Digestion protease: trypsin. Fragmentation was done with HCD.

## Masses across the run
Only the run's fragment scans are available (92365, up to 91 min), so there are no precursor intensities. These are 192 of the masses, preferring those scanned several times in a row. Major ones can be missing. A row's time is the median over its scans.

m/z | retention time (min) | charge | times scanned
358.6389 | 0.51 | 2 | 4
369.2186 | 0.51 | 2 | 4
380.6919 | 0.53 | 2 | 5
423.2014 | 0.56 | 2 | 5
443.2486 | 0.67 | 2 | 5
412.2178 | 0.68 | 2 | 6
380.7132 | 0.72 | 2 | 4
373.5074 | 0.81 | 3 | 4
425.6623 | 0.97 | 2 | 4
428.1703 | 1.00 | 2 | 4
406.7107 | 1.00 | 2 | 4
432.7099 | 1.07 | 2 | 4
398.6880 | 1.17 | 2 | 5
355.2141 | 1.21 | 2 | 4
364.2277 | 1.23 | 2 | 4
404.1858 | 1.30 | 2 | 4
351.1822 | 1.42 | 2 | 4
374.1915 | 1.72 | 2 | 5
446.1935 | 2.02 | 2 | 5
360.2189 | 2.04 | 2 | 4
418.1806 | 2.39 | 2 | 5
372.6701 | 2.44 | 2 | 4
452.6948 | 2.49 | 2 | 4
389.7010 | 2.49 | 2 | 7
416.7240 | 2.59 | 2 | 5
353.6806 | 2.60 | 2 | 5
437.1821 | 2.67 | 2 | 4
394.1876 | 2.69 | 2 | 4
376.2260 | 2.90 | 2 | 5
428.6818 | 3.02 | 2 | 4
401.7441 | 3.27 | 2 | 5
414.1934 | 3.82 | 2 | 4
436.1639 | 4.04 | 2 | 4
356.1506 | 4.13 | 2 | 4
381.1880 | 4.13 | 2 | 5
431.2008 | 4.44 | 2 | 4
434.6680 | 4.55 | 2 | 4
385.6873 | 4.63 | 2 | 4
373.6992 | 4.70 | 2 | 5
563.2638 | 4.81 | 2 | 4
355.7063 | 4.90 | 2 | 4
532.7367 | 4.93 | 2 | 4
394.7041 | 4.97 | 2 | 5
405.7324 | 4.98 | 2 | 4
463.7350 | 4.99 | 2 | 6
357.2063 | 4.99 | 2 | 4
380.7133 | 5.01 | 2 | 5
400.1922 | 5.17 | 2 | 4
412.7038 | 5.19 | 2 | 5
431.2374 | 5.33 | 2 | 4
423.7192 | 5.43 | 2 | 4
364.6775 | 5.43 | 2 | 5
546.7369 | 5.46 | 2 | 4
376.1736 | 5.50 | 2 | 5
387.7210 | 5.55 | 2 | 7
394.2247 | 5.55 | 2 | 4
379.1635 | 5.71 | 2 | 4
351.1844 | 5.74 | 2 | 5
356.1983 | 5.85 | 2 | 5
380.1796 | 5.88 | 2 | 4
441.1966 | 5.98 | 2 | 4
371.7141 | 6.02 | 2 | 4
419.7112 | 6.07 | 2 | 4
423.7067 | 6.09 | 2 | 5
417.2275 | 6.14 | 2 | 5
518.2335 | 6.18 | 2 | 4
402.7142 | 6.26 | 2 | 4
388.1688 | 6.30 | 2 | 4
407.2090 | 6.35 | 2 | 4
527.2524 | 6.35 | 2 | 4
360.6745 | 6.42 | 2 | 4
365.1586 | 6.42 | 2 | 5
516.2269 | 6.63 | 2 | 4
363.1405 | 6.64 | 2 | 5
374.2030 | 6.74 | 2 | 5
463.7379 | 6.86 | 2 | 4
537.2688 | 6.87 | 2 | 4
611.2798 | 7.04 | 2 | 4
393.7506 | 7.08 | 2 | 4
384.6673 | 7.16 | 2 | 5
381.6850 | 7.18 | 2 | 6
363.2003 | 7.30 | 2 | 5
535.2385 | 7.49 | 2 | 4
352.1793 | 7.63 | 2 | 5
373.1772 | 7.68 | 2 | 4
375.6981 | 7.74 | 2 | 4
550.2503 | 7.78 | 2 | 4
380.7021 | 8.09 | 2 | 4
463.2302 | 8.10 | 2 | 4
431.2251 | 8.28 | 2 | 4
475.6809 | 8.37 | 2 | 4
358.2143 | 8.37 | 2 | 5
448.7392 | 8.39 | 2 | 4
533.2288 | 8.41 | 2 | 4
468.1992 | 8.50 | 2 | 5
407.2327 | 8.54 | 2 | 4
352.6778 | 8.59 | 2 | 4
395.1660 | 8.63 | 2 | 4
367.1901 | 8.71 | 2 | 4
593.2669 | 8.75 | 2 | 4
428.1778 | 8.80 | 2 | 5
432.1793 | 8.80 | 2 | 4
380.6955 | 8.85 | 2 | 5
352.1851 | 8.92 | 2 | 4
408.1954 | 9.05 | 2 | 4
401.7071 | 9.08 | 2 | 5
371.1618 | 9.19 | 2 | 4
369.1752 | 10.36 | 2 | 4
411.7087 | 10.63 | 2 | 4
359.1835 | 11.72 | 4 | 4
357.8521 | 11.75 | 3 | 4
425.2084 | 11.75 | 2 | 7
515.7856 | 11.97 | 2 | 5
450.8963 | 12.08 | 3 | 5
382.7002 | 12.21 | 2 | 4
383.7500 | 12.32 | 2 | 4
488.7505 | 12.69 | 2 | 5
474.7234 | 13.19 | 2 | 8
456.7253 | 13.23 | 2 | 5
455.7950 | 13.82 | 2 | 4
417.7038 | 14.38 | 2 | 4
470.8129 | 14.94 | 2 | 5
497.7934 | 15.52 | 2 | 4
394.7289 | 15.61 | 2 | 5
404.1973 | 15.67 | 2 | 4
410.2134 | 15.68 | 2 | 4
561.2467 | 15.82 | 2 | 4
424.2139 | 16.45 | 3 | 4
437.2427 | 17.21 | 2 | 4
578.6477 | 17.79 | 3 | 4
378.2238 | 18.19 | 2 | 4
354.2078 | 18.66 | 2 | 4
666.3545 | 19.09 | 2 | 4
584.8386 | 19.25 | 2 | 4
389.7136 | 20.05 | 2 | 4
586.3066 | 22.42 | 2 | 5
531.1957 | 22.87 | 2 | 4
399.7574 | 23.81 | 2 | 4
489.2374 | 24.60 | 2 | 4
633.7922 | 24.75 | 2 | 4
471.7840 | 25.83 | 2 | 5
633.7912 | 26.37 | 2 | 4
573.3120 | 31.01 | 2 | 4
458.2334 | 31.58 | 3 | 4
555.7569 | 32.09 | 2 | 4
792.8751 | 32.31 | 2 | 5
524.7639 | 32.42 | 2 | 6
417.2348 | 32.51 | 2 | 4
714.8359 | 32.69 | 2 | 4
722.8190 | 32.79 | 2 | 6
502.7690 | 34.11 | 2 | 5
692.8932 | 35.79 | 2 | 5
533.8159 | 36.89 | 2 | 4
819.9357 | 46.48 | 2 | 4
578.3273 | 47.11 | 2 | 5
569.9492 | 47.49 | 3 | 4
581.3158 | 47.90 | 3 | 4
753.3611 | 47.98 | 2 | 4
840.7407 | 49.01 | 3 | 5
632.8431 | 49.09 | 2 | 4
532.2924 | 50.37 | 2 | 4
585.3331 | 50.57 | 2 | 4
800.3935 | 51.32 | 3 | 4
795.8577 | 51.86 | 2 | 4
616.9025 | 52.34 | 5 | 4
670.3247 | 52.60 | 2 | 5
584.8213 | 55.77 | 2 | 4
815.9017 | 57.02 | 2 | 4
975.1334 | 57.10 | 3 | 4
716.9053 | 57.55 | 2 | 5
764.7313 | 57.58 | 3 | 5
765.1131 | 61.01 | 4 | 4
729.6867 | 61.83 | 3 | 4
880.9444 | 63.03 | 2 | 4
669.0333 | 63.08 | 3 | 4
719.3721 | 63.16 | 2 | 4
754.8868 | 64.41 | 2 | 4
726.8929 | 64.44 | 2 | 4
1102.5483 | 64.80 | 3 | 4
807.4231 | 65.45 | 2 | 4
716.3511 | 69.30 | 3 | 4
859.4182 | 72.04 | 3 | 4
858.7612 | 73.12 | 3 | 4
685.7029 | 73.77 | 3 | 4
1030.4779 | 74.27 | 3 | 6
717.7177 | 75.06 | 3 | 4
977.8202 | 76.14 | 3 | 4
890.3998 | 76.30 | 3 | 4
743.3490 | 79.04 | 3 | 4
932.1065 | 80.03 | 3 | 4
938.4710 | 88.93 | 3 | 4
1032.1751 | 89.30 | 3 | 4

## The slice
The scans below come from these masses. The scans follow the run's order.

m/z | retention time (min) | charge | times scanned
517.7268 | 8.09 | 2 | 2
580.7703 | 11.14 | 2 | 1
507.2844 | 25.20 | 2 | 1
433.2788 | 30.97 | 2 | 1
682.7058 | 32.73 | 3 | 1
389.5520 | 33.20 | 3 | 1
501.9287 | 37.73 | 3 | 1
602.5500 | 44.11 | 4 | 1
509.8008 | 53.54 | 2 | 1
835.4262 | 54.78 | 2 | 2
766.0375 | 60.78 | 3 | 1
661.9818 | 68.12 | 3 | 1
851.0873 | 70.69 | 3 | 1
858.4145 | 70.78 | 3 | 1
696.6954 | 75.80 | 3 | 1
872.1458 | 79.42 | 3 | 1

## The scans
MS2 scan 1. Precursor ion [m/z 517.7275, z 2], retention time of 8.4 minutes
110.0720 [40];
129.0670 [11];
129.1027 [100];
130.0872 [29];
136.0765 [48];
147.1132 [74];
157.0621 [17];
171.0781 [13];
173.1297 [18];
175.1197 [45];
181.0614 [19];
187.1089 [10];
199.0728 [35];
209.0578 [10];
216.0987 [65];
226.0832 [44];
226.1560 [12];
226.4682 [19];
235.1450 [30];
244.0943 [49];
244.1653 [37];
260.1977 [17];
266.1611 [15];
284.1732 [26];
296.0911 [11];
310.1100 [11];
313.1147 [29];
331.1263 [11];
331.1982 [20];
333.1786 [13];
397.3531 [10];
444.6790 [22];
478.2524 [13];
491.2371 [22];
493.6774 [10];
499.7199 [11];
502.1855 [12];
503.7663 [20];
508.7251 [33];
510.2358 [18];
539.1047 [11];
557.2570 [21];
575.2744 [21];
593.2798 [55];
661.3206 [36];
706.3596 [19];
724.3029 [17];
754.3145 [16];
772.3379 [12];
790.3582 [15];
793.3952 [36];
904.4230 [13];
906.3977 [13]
Annotation:
y1+ 147.1132
y2+ 244.1653
y3+ 331.1982
y6+ 661.3206
y7+ 790.3582
b2+ 244.0943
y1-H2O+ 129.1027
y1-NH3+ 130.0872
y2-H2O+ 226.1560
y5-NH3+ 557.2570
y7-H2O+ 772.3379
b2-H2O+ 226.0832
a2+ 216.0987
int. NES-H2O 313.1147
int. NES 331.1263
Shortlist:
- ENESQDSPK at M+1 (very high)

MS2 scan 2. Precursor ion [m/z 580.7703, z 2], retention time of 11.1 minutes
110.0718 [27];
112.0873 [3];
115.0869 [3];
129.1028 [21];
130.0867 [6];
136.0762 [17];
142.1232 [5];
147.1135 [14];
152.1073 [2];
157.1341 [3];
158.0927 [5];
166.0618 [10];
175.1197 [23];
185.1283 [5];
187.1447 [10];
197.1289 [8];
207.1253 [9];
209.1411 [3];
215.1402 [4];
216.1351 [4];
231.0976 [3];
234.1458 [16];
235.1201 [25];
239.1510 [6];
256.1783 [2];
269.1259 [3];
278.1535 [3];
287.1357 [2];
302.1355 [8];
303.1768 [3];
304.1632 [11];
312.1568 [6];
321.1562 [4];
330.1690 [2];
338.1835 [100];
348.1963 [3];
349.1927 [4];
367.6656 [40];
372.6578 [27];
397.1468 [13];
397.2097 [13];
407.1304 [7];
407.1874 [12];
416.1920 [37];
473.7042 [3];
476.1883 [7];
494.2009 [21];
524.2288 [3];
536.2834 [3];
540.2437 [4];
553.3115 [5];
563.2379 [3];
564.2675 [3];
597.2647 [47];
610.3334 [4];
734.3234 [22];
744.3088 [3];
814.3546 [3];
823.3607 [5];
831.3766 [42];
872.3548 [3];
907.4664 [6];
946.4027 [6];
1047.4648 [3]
Annotation:
y1+ 175.1197
y2+ 338.1835
y4+ 540.2437
y5+ 597.2647
y6+ 734.3234
y6++ 367.6656
y7+ 831.3766
y7++ 416.1920
y8+ 946.4027
y8++ 473.7042
y9++ 524.2288
b2+ 215.1402
b3+ 330.1690
b8+ 823.3607
y1-NH3+ 158.0927
y2-NH3+ 321.1562
y7-NH3+ 814.3546
y7-H2O++ 407.1874
b2-H2O+ 197.1289
b3-H2O+ 312.1568
a2+ 187.1447
int. PH-CO 207.1253
int. PH 235.1201
int. HGSD 397.1468
int. PHGSD 494.2009
immonium H 110.0718
immonium R-NH3 112.0873
immonium Y 136.0762
Shortlist:
- LTDPHGSDYR (very high)

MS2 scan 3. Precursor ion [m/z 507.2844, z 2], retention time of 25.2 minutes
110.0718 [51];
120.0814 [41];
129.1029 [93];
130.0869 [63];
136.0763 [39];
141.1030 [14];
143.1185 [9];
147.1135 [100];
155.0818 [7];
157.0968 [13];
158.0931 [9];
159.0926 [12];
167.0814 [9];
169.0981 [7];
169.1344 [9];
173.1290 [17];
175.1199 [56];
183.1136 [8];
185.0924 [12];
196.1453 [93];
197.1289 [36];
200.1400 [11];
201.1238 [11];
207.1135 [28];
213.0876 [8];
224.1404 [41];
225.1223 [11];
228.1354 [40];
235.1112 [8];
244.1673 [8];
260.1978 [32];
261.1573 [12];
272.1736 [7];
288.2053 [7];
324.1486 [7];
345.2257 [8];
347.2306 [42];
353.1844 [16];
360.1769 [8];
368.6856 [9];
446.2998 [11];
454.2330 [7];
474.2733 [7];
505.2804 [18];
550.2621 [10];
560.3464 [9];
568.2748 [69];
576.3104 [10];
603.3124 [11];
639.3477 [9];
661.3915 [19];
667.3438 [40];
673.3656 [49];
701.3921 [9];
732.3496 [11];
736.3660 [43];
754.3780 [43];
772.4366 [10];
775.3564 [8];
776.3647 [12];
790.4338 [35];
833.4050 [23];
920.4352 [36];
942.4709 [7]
Annotation: no assignments
Shortlist: unknown

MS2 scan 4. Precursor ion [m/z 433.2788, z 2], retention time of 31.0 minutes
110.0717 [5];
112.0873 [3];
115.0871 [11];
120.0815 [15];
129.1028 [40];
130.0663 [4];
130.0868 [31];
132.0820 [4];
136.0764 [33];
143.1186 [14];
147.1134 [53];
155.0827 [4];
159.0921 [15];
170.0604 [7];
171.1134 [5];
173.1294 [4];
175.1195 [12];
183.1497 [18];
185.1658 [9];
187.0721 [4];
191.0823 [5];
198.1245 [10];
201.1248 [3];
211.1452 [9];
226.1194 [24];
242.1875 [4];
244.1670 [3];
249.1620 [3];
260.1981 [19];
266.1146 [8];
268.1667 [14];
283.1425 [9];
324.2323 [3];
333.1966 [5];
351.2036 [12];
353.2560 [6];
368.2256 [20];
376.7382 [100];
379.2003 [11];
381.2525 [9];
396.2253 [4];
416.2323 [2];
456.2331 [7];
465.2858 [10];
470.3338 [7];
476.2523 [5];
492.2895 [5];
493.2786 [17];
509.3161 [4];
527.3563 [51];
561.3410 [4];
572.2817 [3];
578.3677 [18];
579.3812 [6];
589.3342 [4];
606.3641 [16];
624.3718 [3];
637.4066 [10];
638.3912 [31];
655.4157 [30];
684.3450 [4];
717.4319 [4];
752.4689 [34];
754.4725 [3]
Annotation:
y1+ 147.1134
y2+ 260.1981
y4+ 470.3338
y5+ 527.3563
y6+ 655.4157
y7+ 752.4689
y7++ 376.7382
b2+ 211.1452
b4+ 396.2253
b5+ 493.2786
b6+ 606.3641
y1-H2O+ 129.1028
y1-NH3+ 130.0868
y2-H2O+ 242.1875
y6-NH3+ 638.3912
y7-NH3++ 368.2256
b4-NH3+ 379.2003
b5-NH3+ 476.2523
b6-NH3+ 589.3342
a2+ 183.1497
a5+ 465.2858
a6+ 578.3677
int. GP 155.0827
int. PQ-CO 198.1245
int. PQ 226.1194
int. GPL 268.1667
int. PQG 283.1425
int. GPLL 381.2525
Shortlist:
- LPQGPLLK (very high)

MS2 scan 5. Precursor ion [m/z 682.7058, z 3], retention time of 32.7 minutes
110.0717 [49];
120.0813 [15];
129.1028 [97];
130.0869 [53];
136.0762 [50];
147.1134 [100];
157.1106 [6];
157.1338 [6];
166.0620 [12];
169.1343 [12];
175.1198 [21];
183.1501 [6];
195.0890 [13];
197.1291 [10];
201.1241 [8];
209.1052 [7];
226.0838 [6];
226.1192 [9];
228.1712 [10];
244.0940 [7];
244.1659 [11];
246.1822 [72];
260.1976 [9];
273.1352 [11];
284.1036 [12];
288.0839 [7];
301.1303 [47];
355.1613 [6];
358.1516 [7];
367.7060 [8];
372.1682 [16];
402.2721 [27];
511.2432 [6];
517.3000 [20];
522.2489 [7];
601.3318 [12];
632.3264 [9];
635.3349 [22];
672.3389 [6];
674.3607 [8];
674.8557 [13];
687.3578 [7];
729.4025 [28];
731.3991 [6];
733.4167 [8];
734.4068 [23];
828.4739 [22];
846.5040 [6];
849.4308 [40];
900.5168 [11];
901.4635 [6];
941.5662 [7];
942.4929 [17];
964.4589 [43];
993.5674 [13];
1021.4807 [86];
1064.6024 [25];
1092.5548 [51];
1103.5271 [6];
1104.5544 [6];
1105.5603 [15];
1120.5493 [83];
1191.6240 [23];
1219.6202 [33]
Annotation:
y1+ 147.1134
y2+ 244.1659
y6+ 729.4025
y7+ 828.4739
y8+ 941.5662
b9+ 942.4929
b10+ 1105.5603
y1-H2O+ 129.1028
y1-NH3+ 130.0869
immonium Y 136.0762
Shortlist:
- KAAIQTAEEYLVSQNRPK (high)
Probable second peptide in the scan: RYAMLVDDGVVK, charge 2, m/z 683.36; its peaks: y2+ 246.1822, y4+ 402.2721, y5+ 517.3000, b4+ 522.2489, y6+ 632.3264, b5+ 635.3349, y7+ 731.3991, b6+ 734.4068, b7+ 849.4308, b8+ 964.4589, b9+ 1021.4807, b10+ 1120.5493, b11+ 1219.6202

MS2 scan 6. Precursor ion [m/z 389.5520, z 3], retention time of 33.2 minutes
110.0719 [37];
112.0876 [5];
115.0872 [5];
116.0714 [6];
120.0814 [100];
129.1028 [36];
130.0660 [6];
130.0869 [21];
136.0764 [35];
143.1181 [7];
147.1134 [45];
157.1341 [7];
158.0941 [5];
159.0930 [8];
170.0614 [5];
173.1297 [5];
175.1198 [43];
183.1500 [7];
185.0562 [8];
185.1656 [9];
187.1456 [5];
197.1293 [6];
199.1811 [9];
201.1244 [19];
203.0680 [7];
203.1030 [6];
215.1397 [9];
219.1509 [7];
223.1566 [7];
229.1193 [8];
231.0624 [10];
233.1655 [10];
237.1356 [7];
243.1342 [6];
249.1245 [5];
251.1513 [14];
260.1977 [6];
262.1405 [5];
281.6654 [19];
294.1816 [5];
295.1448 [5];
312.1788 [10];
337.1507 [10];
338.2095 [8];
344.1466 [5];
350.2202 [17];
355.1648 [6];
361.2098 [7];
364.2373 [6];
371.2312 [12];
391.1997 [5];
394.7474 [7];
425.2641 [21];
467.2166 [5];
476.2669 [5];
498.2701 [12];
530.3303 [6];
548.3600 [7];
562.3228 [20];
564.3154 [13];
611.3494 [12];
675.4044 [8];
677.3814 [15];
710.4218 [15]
Annotation:
y1+ 147.1134
y2+ 262.1405
y3+ 361.2098
y4+ 498.2701
y5+ 611.3494
y6+ 710.4218
b2+ 229.1193
b3+ 344.1466
y1-H2O+ 129.1028
y1-NH3+ 130.0869
a2+ 201.1244
int. VIH 350.2202
immonium H 110.0719
Shortlist:
- IDDIVIHVDK (very high)

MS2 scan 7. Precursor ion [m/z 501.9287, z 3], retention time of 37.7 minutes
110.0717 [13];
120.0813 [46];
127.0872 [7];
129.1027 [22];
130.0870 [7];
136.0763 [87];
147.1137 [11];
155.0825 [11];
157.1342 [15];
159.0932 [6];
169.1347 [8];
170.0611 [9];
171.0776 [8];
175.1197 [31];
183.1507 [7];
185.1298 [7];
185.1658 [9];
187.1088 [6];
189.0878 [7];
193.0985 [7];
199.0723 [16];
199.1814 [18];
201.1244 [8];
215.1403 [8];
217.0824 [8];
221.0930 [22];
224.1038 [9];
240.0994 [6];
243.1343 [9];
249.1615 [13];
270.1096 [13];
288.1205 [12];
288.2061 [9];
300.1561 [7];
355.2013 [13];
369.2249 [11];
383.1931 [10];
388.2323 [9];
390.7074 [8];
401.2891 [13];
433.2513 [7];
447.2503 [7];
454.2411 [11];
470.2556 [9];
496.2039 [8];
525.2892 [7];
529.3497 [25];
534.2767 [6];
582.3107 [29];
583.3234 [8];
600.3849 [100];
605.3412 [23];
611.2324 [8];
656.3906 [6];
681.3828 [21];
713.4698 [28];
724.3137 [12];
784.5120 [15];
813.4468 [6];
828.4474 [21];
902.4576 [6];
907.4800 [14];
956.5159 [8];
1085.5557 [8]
Annotation:
y1+ 175.1197
y4+ 388.2323
y5+ 525.2892
y6+ 582.3107
y7+ 681.3828
y8+ 828.4474
y9+ 956.5159
y10+ 1085.5557
b2+ 221.0930
y10-H2O++ 534.2767
a2+ 193.0985
immonium H 110.0717
immonium F 120.0813
immonium Y 136.0763
Shortlist:
- YGVVEQFVGHGVGR (very high)
Probable second peptide in the scan: ESAIAQIIR, charge 2, m/z 500.79; its peaks: b2+ 217.0824, b3+ 288.1205, y2+ 288.2061, y3+ 401.2891, y4+ 529.3497, y5+ 600.3849, y6+ 713.4698, y7+ 784.5120

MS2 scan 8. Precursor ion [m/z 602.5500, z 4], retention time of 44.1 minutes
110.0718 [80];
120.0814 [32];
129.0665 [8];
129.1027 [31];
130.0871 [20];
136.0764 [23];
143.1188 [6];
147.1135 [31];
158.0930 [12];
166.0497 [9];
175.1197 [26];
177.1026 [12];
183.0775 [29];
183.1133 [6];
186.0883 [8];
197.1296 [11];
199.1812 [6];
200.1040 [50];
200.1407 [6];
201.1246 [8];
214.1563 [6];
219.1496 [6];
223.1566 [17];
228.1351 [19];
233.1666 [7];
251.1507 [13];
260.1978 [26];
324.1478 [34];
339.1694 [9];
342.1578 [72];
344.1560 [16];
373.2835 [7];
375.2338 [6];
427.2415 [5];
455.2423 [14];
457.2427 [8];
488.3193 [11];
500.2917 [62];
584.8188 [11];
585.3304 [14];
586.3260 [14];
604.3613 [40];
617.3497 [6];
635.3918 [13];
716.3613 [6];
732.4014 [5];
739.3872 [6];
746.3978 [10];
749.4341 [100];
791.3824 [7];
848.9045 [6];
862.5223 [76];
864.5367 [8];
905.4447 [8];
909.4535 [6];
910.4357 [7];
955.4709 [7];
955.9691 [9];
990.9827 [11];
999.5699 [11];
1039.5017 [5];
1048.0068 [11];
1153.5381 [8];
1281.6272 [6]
Annotation:
y1+ 147.1135
y2+ 260.1978
y3+ 373.2835
y5+ 617.3497
y6+ 746.3978
y7+ 909.4535
y9+ 1153.5381
y10+ 1281.6272
y12++ 791.3824
y15++ 955.4709
y16++ 990.9827
y17++ 1048.0068
b2+ 200.1040
y1-H2O+ 129.1027
y1-NH3+ 130.0871
y17-NH3++ 1039.5017
b2-NH3+ 183.0775
immonium H 110.0718
immonium Y 136.0764
y15++ M+1 955.9691
Shortlist:
- AQINATLNHYKDEYEEDILK (very high)

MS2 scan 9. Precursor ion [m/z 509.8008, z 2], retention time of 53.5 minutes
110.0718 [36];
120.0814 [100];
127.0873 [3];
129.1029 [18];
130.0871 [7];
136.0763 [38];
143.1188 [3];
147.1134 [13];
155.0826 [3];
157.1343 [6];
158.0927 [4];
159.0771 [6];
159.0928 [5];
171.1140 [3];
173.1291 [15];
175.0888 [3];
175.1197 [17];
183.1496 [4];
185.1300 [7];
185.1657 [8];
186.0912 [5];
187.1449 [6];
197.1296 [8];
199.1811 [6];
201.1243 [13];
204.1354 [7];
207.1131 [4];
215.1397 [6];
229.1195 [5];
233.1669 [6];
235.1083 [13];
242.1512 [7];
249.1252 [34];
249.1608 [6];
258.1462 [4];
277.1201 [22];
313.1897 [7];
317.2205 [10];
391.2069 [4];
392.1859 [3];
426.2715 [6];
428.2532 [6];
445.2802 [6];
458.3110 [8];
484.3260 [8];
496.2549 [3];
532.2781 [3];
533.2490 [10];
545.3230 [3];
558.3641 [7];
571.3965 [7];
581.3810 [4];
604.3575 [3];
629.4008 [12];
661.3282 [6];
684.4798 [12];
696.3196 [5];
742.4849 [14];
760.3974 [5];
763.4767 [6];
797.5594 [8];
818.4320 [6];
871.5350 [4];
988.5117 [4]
Annotation:
y1+ 147.1134
y2+ 204.1354
y3+ 317.2205
y4+ 445.2802
y5+ 558.3641
y6+ 629.4008
y7+ 742.4849
y8+ 871.5350
b2+ 277.1201
y1-H2O+ 129.1029
y1-NH3+ 130.0871
y4-NH3+ 428.2532
a2+ 249.1252
int. AIQ 313.1897
int. LAIQ 426.2715
immonium F 120.0814
Shortlist:
- FELAIQLGK (very high)

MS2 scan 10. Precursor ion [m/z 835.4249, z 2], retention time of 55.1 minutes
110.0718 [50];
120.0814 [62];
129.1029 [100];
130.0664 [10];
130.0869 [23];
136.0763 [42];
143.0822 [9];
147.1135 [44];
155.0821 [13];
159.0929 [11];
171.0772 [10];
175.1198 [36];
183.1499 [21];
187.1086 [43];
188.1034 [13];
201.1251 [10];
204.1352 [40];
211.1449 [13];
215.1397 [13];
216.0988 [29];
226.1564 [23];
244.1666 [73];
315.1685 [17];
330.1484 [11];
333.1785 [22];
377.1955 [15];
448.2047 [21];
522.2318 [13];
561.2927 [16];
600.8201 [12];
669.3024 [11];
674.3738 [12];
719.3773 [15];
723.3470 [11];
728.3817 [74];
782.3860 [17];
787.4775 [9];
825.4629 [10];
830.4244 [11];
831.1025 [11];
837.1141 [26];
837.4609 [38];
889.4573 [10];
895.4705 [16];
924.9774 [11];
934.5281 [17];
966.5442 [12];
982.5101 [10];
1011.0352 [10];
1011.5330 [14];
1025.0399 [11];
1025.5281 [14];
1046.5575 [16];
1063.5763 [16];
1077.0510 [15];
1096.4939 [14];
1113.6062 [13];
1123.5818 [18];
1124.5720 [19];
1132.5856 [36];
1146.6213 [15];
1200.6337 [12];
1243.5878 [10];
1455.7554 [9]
Annotation:
y1+ 147.1135
y2+ 204.1352
y3+ 333.1785
y4+ 448.2047
y5+ 561.2927
y6+ 674.3738
y8+ 934.5281
y9+ 1063.5763
y10+ 1200.6337
y10++ 600.8201
y13+ 1455.7554
y13++ 728.3817
y1-H2O+ 129.1029
y1-NH3+ 130.0869
y3-H2O+ 315.1685
y13-H2O++ 719.3773
a2+ 187.1086
int. PGTHE 522.2318
int. PGTHEF 669.3024
immonium H 110.0718
immonium F 120.0814
Shortlist:
- DVPGTHEFLLLDEGK (very high)

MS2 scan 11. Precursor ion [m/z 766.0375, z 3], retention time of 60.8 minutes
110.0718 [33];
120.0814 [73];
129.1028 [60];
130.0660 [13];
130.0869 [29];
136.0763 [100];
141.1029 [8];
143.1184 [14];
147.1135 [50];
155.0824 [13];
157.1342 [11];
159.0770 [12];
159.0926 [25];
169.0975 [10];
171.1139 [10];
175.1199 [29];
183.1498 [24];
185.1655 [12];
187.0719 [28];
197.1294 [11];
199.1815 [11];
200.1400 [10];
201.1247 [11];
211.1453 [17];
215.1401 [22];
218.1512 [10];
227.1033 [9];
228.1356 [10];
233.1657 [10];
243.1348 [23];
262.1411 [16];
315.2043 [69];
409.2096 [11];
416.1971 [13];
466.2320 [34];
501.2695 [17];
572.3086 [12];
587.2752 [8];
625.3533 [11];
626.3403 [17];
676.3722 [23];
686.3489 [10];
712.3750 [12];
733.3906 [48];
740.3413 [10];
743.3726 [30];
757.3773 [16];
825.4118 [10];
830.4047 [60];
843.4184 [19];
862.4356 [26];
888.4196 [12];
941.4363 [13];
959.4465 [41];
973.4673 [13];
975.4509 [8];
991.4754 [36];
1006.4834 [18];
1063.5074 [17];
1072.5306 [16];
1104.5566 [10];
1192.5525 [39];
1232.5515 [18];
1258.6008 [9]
Annotation:
y1+ 147.1135
y2+ 262.1411
y3+ 409.2096
y4+ 466.2320
y6+ 676.3722
y7+ 733.3906
y8+ 862.4356
y9+ 991.4754
y10+ 1104.5566
b5+ 625.3533
b6+ 712.3750
b7+ 843.4184
b8+ 1006.4834
b9+ 1063.5074
b10+ 1192.5525
y1-H2O+ 129.1028
y1-NH3+ 130.0869
y9-H2O+ 973.4673
b7-H2O+ 825.4118
a2+ 199.1815
int. LG-CO 143.1184
int. GP 155.0824
int. GE-CO 159.0770
int. LG 171.1139
int. PL-CO 183.1498
int. GE 187.0719
int. LN-CO 200.1400
int. PL 211.1453
int. EI-CO 215.1401
int. LN 228.1356
int. EI 243.1348
immonium H 110.0718
immonium F 120.0814
immonium Y 136.0763
Shortlist:
- LLNHFSMYGEIEEGPLGFDK (very high)

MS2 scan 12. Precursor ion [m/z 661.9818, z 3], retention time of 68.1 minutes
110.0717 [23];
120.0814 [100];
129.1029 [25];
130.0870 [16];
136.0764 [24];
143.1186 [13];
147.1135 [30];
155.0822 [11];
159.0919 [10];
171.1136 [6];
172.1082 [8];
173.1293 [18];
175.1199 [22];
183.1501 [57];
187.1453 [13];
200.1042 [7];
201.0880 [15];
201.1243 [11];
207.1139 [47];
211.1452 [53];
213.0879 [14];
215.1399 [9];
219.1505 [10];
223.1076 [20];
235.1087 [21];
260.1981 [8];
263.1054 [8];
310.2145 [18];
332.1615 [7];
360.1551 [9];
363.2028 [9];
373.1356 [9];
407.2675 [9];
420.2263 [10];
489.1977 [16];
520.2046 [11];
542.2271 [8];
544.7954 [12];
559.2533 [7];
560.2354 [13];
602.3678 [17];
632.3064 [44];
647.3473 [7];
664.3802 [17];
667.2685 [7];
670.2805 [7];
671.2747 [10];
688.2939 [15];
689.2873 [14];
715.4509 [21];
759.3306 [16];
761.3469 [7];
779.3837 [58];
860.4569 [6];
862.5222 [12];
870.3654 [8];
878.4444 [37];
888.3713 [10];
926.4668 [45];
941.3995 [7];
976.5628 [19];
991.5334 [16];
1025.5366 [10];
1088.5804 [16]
Annotation:
y1+ 147.1135
y2+ 260.1981
y3+ 407.2675
y7+ 926.4668
y8+ 1025.5366
b2+ 200.1042
b5+ 559.2533
b6+ 688.2939
b7+ 759.3306
b8+ 888.3713
y1-H2O+ 129.1029
y1-NH3+ 130.0870
y5-NH3+ 647.3473
b5-NH3+ 542.2271
b6-H2O+ 670.2805
b6-NH3+ 671.2747
b8-H2O+ 870.3654
b9-H2O+ 941.3995
a2+ 172.1082
int. PDF 360.1551
int. DQE 373.1356
int. PDFE 489.1977
int. FDQE 520.2046
int. PDFEA 560.2354
immonium F 120.0814
Shortlist:
- QAPDFEAEAVFDQEFIK (very high)

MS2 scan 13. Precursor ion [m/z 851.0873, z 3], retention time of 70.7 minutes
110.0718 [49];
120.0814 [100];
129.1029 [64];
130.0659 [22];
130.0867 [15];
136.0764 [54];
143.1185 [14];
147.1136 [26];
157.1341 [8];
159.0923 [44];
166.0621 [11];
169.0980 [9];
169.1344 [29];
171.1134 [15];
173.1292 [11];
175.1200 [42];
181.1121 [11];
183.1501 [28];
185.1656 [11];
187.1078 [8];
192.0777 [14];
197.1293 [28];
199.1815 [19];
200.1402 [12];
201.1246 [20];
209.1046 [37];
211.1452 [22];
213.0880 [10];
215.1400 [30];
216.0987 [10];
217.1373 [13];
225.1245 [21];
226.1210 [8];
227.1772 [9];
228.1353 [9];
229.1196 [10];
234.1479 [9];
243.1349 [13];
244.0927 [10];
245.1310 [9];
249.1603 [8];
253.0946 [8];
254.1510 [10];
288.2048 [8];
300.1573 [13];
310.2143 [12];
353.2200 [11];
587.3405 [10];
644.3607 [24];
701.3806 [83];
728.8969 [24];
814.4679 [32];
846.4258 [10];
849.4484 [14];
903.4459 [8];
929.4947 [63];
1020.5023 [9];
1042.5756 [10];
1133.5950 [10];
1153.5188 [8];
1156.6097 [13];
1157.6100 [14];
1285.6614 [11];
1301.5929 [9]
Annotation:
y1+ 175.1200
y2+ 288.2048
y5+ 587.3405
y6+ 644.3607
y7+ 701.3806
y8+ 814.4679
y9+ 929.4947
y10+ 1042.5756
y11+ 1156.6097
y12+ 1285.6614
b2+ 187.1078
b12+ 1153.5188
b2-H2O+ 169.0980
int. GPA 226.1210
int. IGG 228.1353
int. GIE 300.1573
immonium F 120.0814
y11+ M+1 1157.6100
Shortlist:
- VSSSSGISFEDGIENIDIGGPAMIR (very high)

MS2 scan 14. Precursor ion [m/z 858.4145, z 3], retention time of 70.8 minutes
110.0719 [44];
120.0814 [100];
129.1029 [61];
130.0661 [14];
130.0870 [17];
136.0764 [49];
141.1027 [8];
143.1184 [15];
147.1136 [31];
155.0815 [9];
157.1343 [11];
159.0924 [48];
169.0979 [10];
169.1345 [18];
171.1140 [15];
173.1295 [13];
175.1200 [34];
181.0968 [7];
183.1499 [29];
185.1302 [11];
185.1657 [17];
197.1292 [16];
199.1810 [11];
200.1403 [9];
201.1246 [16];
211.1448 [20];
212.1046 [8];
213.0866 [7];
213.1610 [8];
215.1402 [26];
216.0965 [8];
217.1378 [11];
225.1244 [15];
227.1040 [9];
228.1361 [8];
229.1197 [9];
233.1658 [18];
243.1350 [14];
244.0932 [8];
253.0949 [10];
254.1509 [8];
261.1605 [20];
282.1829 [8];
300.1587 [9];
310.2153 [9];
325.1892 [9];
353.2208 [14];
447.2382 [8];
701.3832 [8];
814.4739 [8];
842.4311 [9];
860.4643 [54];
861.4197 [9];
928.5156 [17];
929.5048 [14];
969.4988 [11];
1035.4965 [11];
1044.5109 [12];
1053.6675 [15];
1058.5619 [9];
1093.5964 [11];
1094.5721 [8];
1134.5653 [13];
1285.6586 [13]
Annotation:
y1+ 175.1200
y7+ 701.3832
y8+ 814.4739
y9+ 929.5048
y12+ 1285.6586
y16++ 861.4197
b2-H2O+ 169.0979
immonium F 120.0814
Shortlist:
- VSSSSGISFEDGIENIDIGGPAMIR plus a sodium ion in place of a proton (+21.982 Da), site not determined (low)

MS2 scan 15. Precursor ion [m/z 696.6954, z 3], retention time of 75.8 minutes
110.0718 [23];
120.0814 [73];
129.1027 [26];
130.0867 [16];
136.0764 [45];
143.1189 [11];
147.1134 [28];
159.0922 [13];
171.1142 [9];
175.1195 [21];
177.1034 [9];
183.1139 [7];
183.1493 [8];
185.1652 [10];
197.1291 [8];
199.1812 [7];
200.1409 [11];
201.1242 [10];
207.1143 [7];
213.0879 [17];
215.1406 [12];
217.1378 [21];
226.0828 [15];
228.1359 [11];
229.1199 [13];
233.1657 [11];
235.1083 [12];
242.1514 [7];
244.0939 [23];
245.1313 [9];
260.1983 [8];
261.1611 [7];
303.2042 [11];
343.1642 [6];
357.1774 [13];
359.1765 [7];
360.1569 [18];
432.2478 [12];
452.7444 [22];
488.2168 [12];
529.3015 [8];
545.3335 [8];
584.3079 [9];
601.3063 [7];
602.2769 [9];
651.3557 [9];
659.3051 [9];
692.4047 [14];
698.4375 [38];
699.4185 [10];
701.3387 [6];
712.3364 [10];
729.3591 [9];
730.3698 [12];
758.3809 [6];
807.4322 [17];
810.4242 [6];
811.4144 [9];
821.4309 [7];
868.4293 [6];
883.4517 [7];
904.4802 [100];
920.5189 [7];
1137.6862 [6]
Annotation:
y1+ 147.1134
y3+ 303.2042
y4+ 432.2478
y5+ 545.3335
y6+ 692.4047
y7+ 807.4322
y8+ 904.4802
y8++ 452.7444
b2+ 245.1313
b3+ 359.1765
b4+ 488.2168
b5+ 601.3063
b7+ 729.3591
y1-H2O+ 129.1027
y1-NH3+ 130.0867
b7-NH3+ 712.3364
b8-H2O+ 810.4242
b8-NH3+ 811.4144
a2+ 217.1378
int. IG-CO 143.1189
int. IG 171.1142
int. LN-CO 200.1409
int. VE-CO 201.1242
int. PD 213.0879
int. NE-H2O 226.0828
int. LN 228.1359
int. VE 229.1199
int. FI-CO 233.1657
int. IGA 242.1514
int. NE 244.0939
int. FI 261.1611
int. VEN 343.1642
int. LNE 357.1774
int. PDF 360.1569
int. PDFIEG 659.3051
immonium F 120.0814
Shortlist:
- MLNEIGAVENIPDFIEGVK (very high)

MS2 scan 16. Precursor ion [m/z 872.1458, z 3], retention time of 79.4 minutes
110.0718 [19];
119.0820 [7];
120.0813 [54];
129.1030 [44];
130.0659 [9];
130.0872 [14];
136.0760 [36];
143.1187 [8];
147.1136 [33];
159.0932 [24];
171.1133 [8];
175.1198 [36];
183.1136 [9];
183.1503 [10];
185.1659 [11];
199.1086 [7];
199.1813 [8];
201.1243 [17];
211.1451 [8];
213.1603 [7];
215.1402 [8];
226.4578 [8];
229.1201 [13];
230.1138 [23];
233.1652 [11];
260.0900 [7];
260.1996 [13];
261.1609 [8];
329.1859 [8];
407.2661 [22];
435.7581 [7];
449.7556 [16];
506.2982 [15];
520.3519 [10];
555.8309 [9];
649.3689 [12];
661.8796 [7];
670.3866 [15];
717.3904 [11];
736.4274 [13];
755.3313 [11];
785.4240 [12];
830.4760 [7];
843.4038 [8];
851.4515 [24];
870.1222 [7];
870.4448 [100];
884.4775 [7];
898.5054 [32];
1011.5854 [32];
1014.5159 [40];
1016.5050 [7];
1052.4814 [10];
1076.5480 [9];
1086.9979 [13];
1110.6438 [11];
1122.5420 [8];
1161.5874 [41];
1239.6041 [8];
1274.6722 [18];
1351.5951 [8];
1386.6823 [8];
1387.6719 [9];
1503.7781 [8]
Annotation:
y1+ 147.1136
y2+ 260.1996
y3+ 407.2661
y4+ 520.3519
y6+ 736.4274
y7+ 851.4515
y8+ 1014.5159
y9+ 1161.5874
y10+ 1274.6722
y12+ 1503.7781
b2++ 129.1030
b7+ 670.3866
b8+ 785.4240
b9+ 898.5054
b9++ 449.7556
b10+ 1011.5854
b10++ 506.2982
b11+ 1110.6438
b11++ 555.8309
y1-NH3+ 130.0872
b13-NH3++ 661.8796
int. VT-H2O 183.1136
int. IV-CO 185.1659
int. VT 201.1243
int. IV 213.1603
int. DL 229.1201
int. TQ 230.1138
int. LF-CO 233.1652
int. LF 261.1609
int. VTQ 329.1859
immonium F 120.0813
immonium Y 136.0760
Shortlist:
- KKVDAGADLIVTQLFYDTDIFLK at M+1 (very high)

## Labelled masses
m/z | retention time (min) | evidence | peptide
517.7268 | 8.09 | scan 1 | ENESQDSPK at M+1
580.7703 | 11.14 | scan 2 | LTDPHGSDYR
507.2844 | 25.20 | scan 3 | unassigned
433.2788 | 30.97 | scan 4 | LPQGPLLK
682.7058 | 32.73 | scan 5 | KAAIQTAEEYLVSQNRPK
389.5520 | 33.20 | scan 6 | IDDIVIHVDK
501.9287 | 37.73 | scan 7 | YGVVEQFVGHGVGR
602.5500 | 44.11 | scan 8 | AQINATLNHYKDEYEEDILK
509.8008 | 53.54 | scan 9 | FELAIQLGK
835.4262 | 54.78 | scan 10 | DVPGTHEFLLLDEGK
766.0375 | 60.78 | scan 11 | LLNHFSMYGEIEEGPLGFDK
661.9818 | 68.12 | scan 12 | QAPDFEAEAVFDQEFIK
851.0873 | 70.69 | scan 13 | VSSSSGISFEDGIENIDIGGPAMIR
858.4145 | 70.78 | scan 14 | VSSSSGISFEDGIENIDIGGPAMIR + a sodium ion in place of a proton (+21.982 Da) (site open) (only a guess)
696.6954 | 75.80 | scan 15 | MLNEIGAVENIPDFIEGVK
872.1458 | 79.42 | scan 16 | KKVDAGADLIVTQLFYDTDIFLK at M+1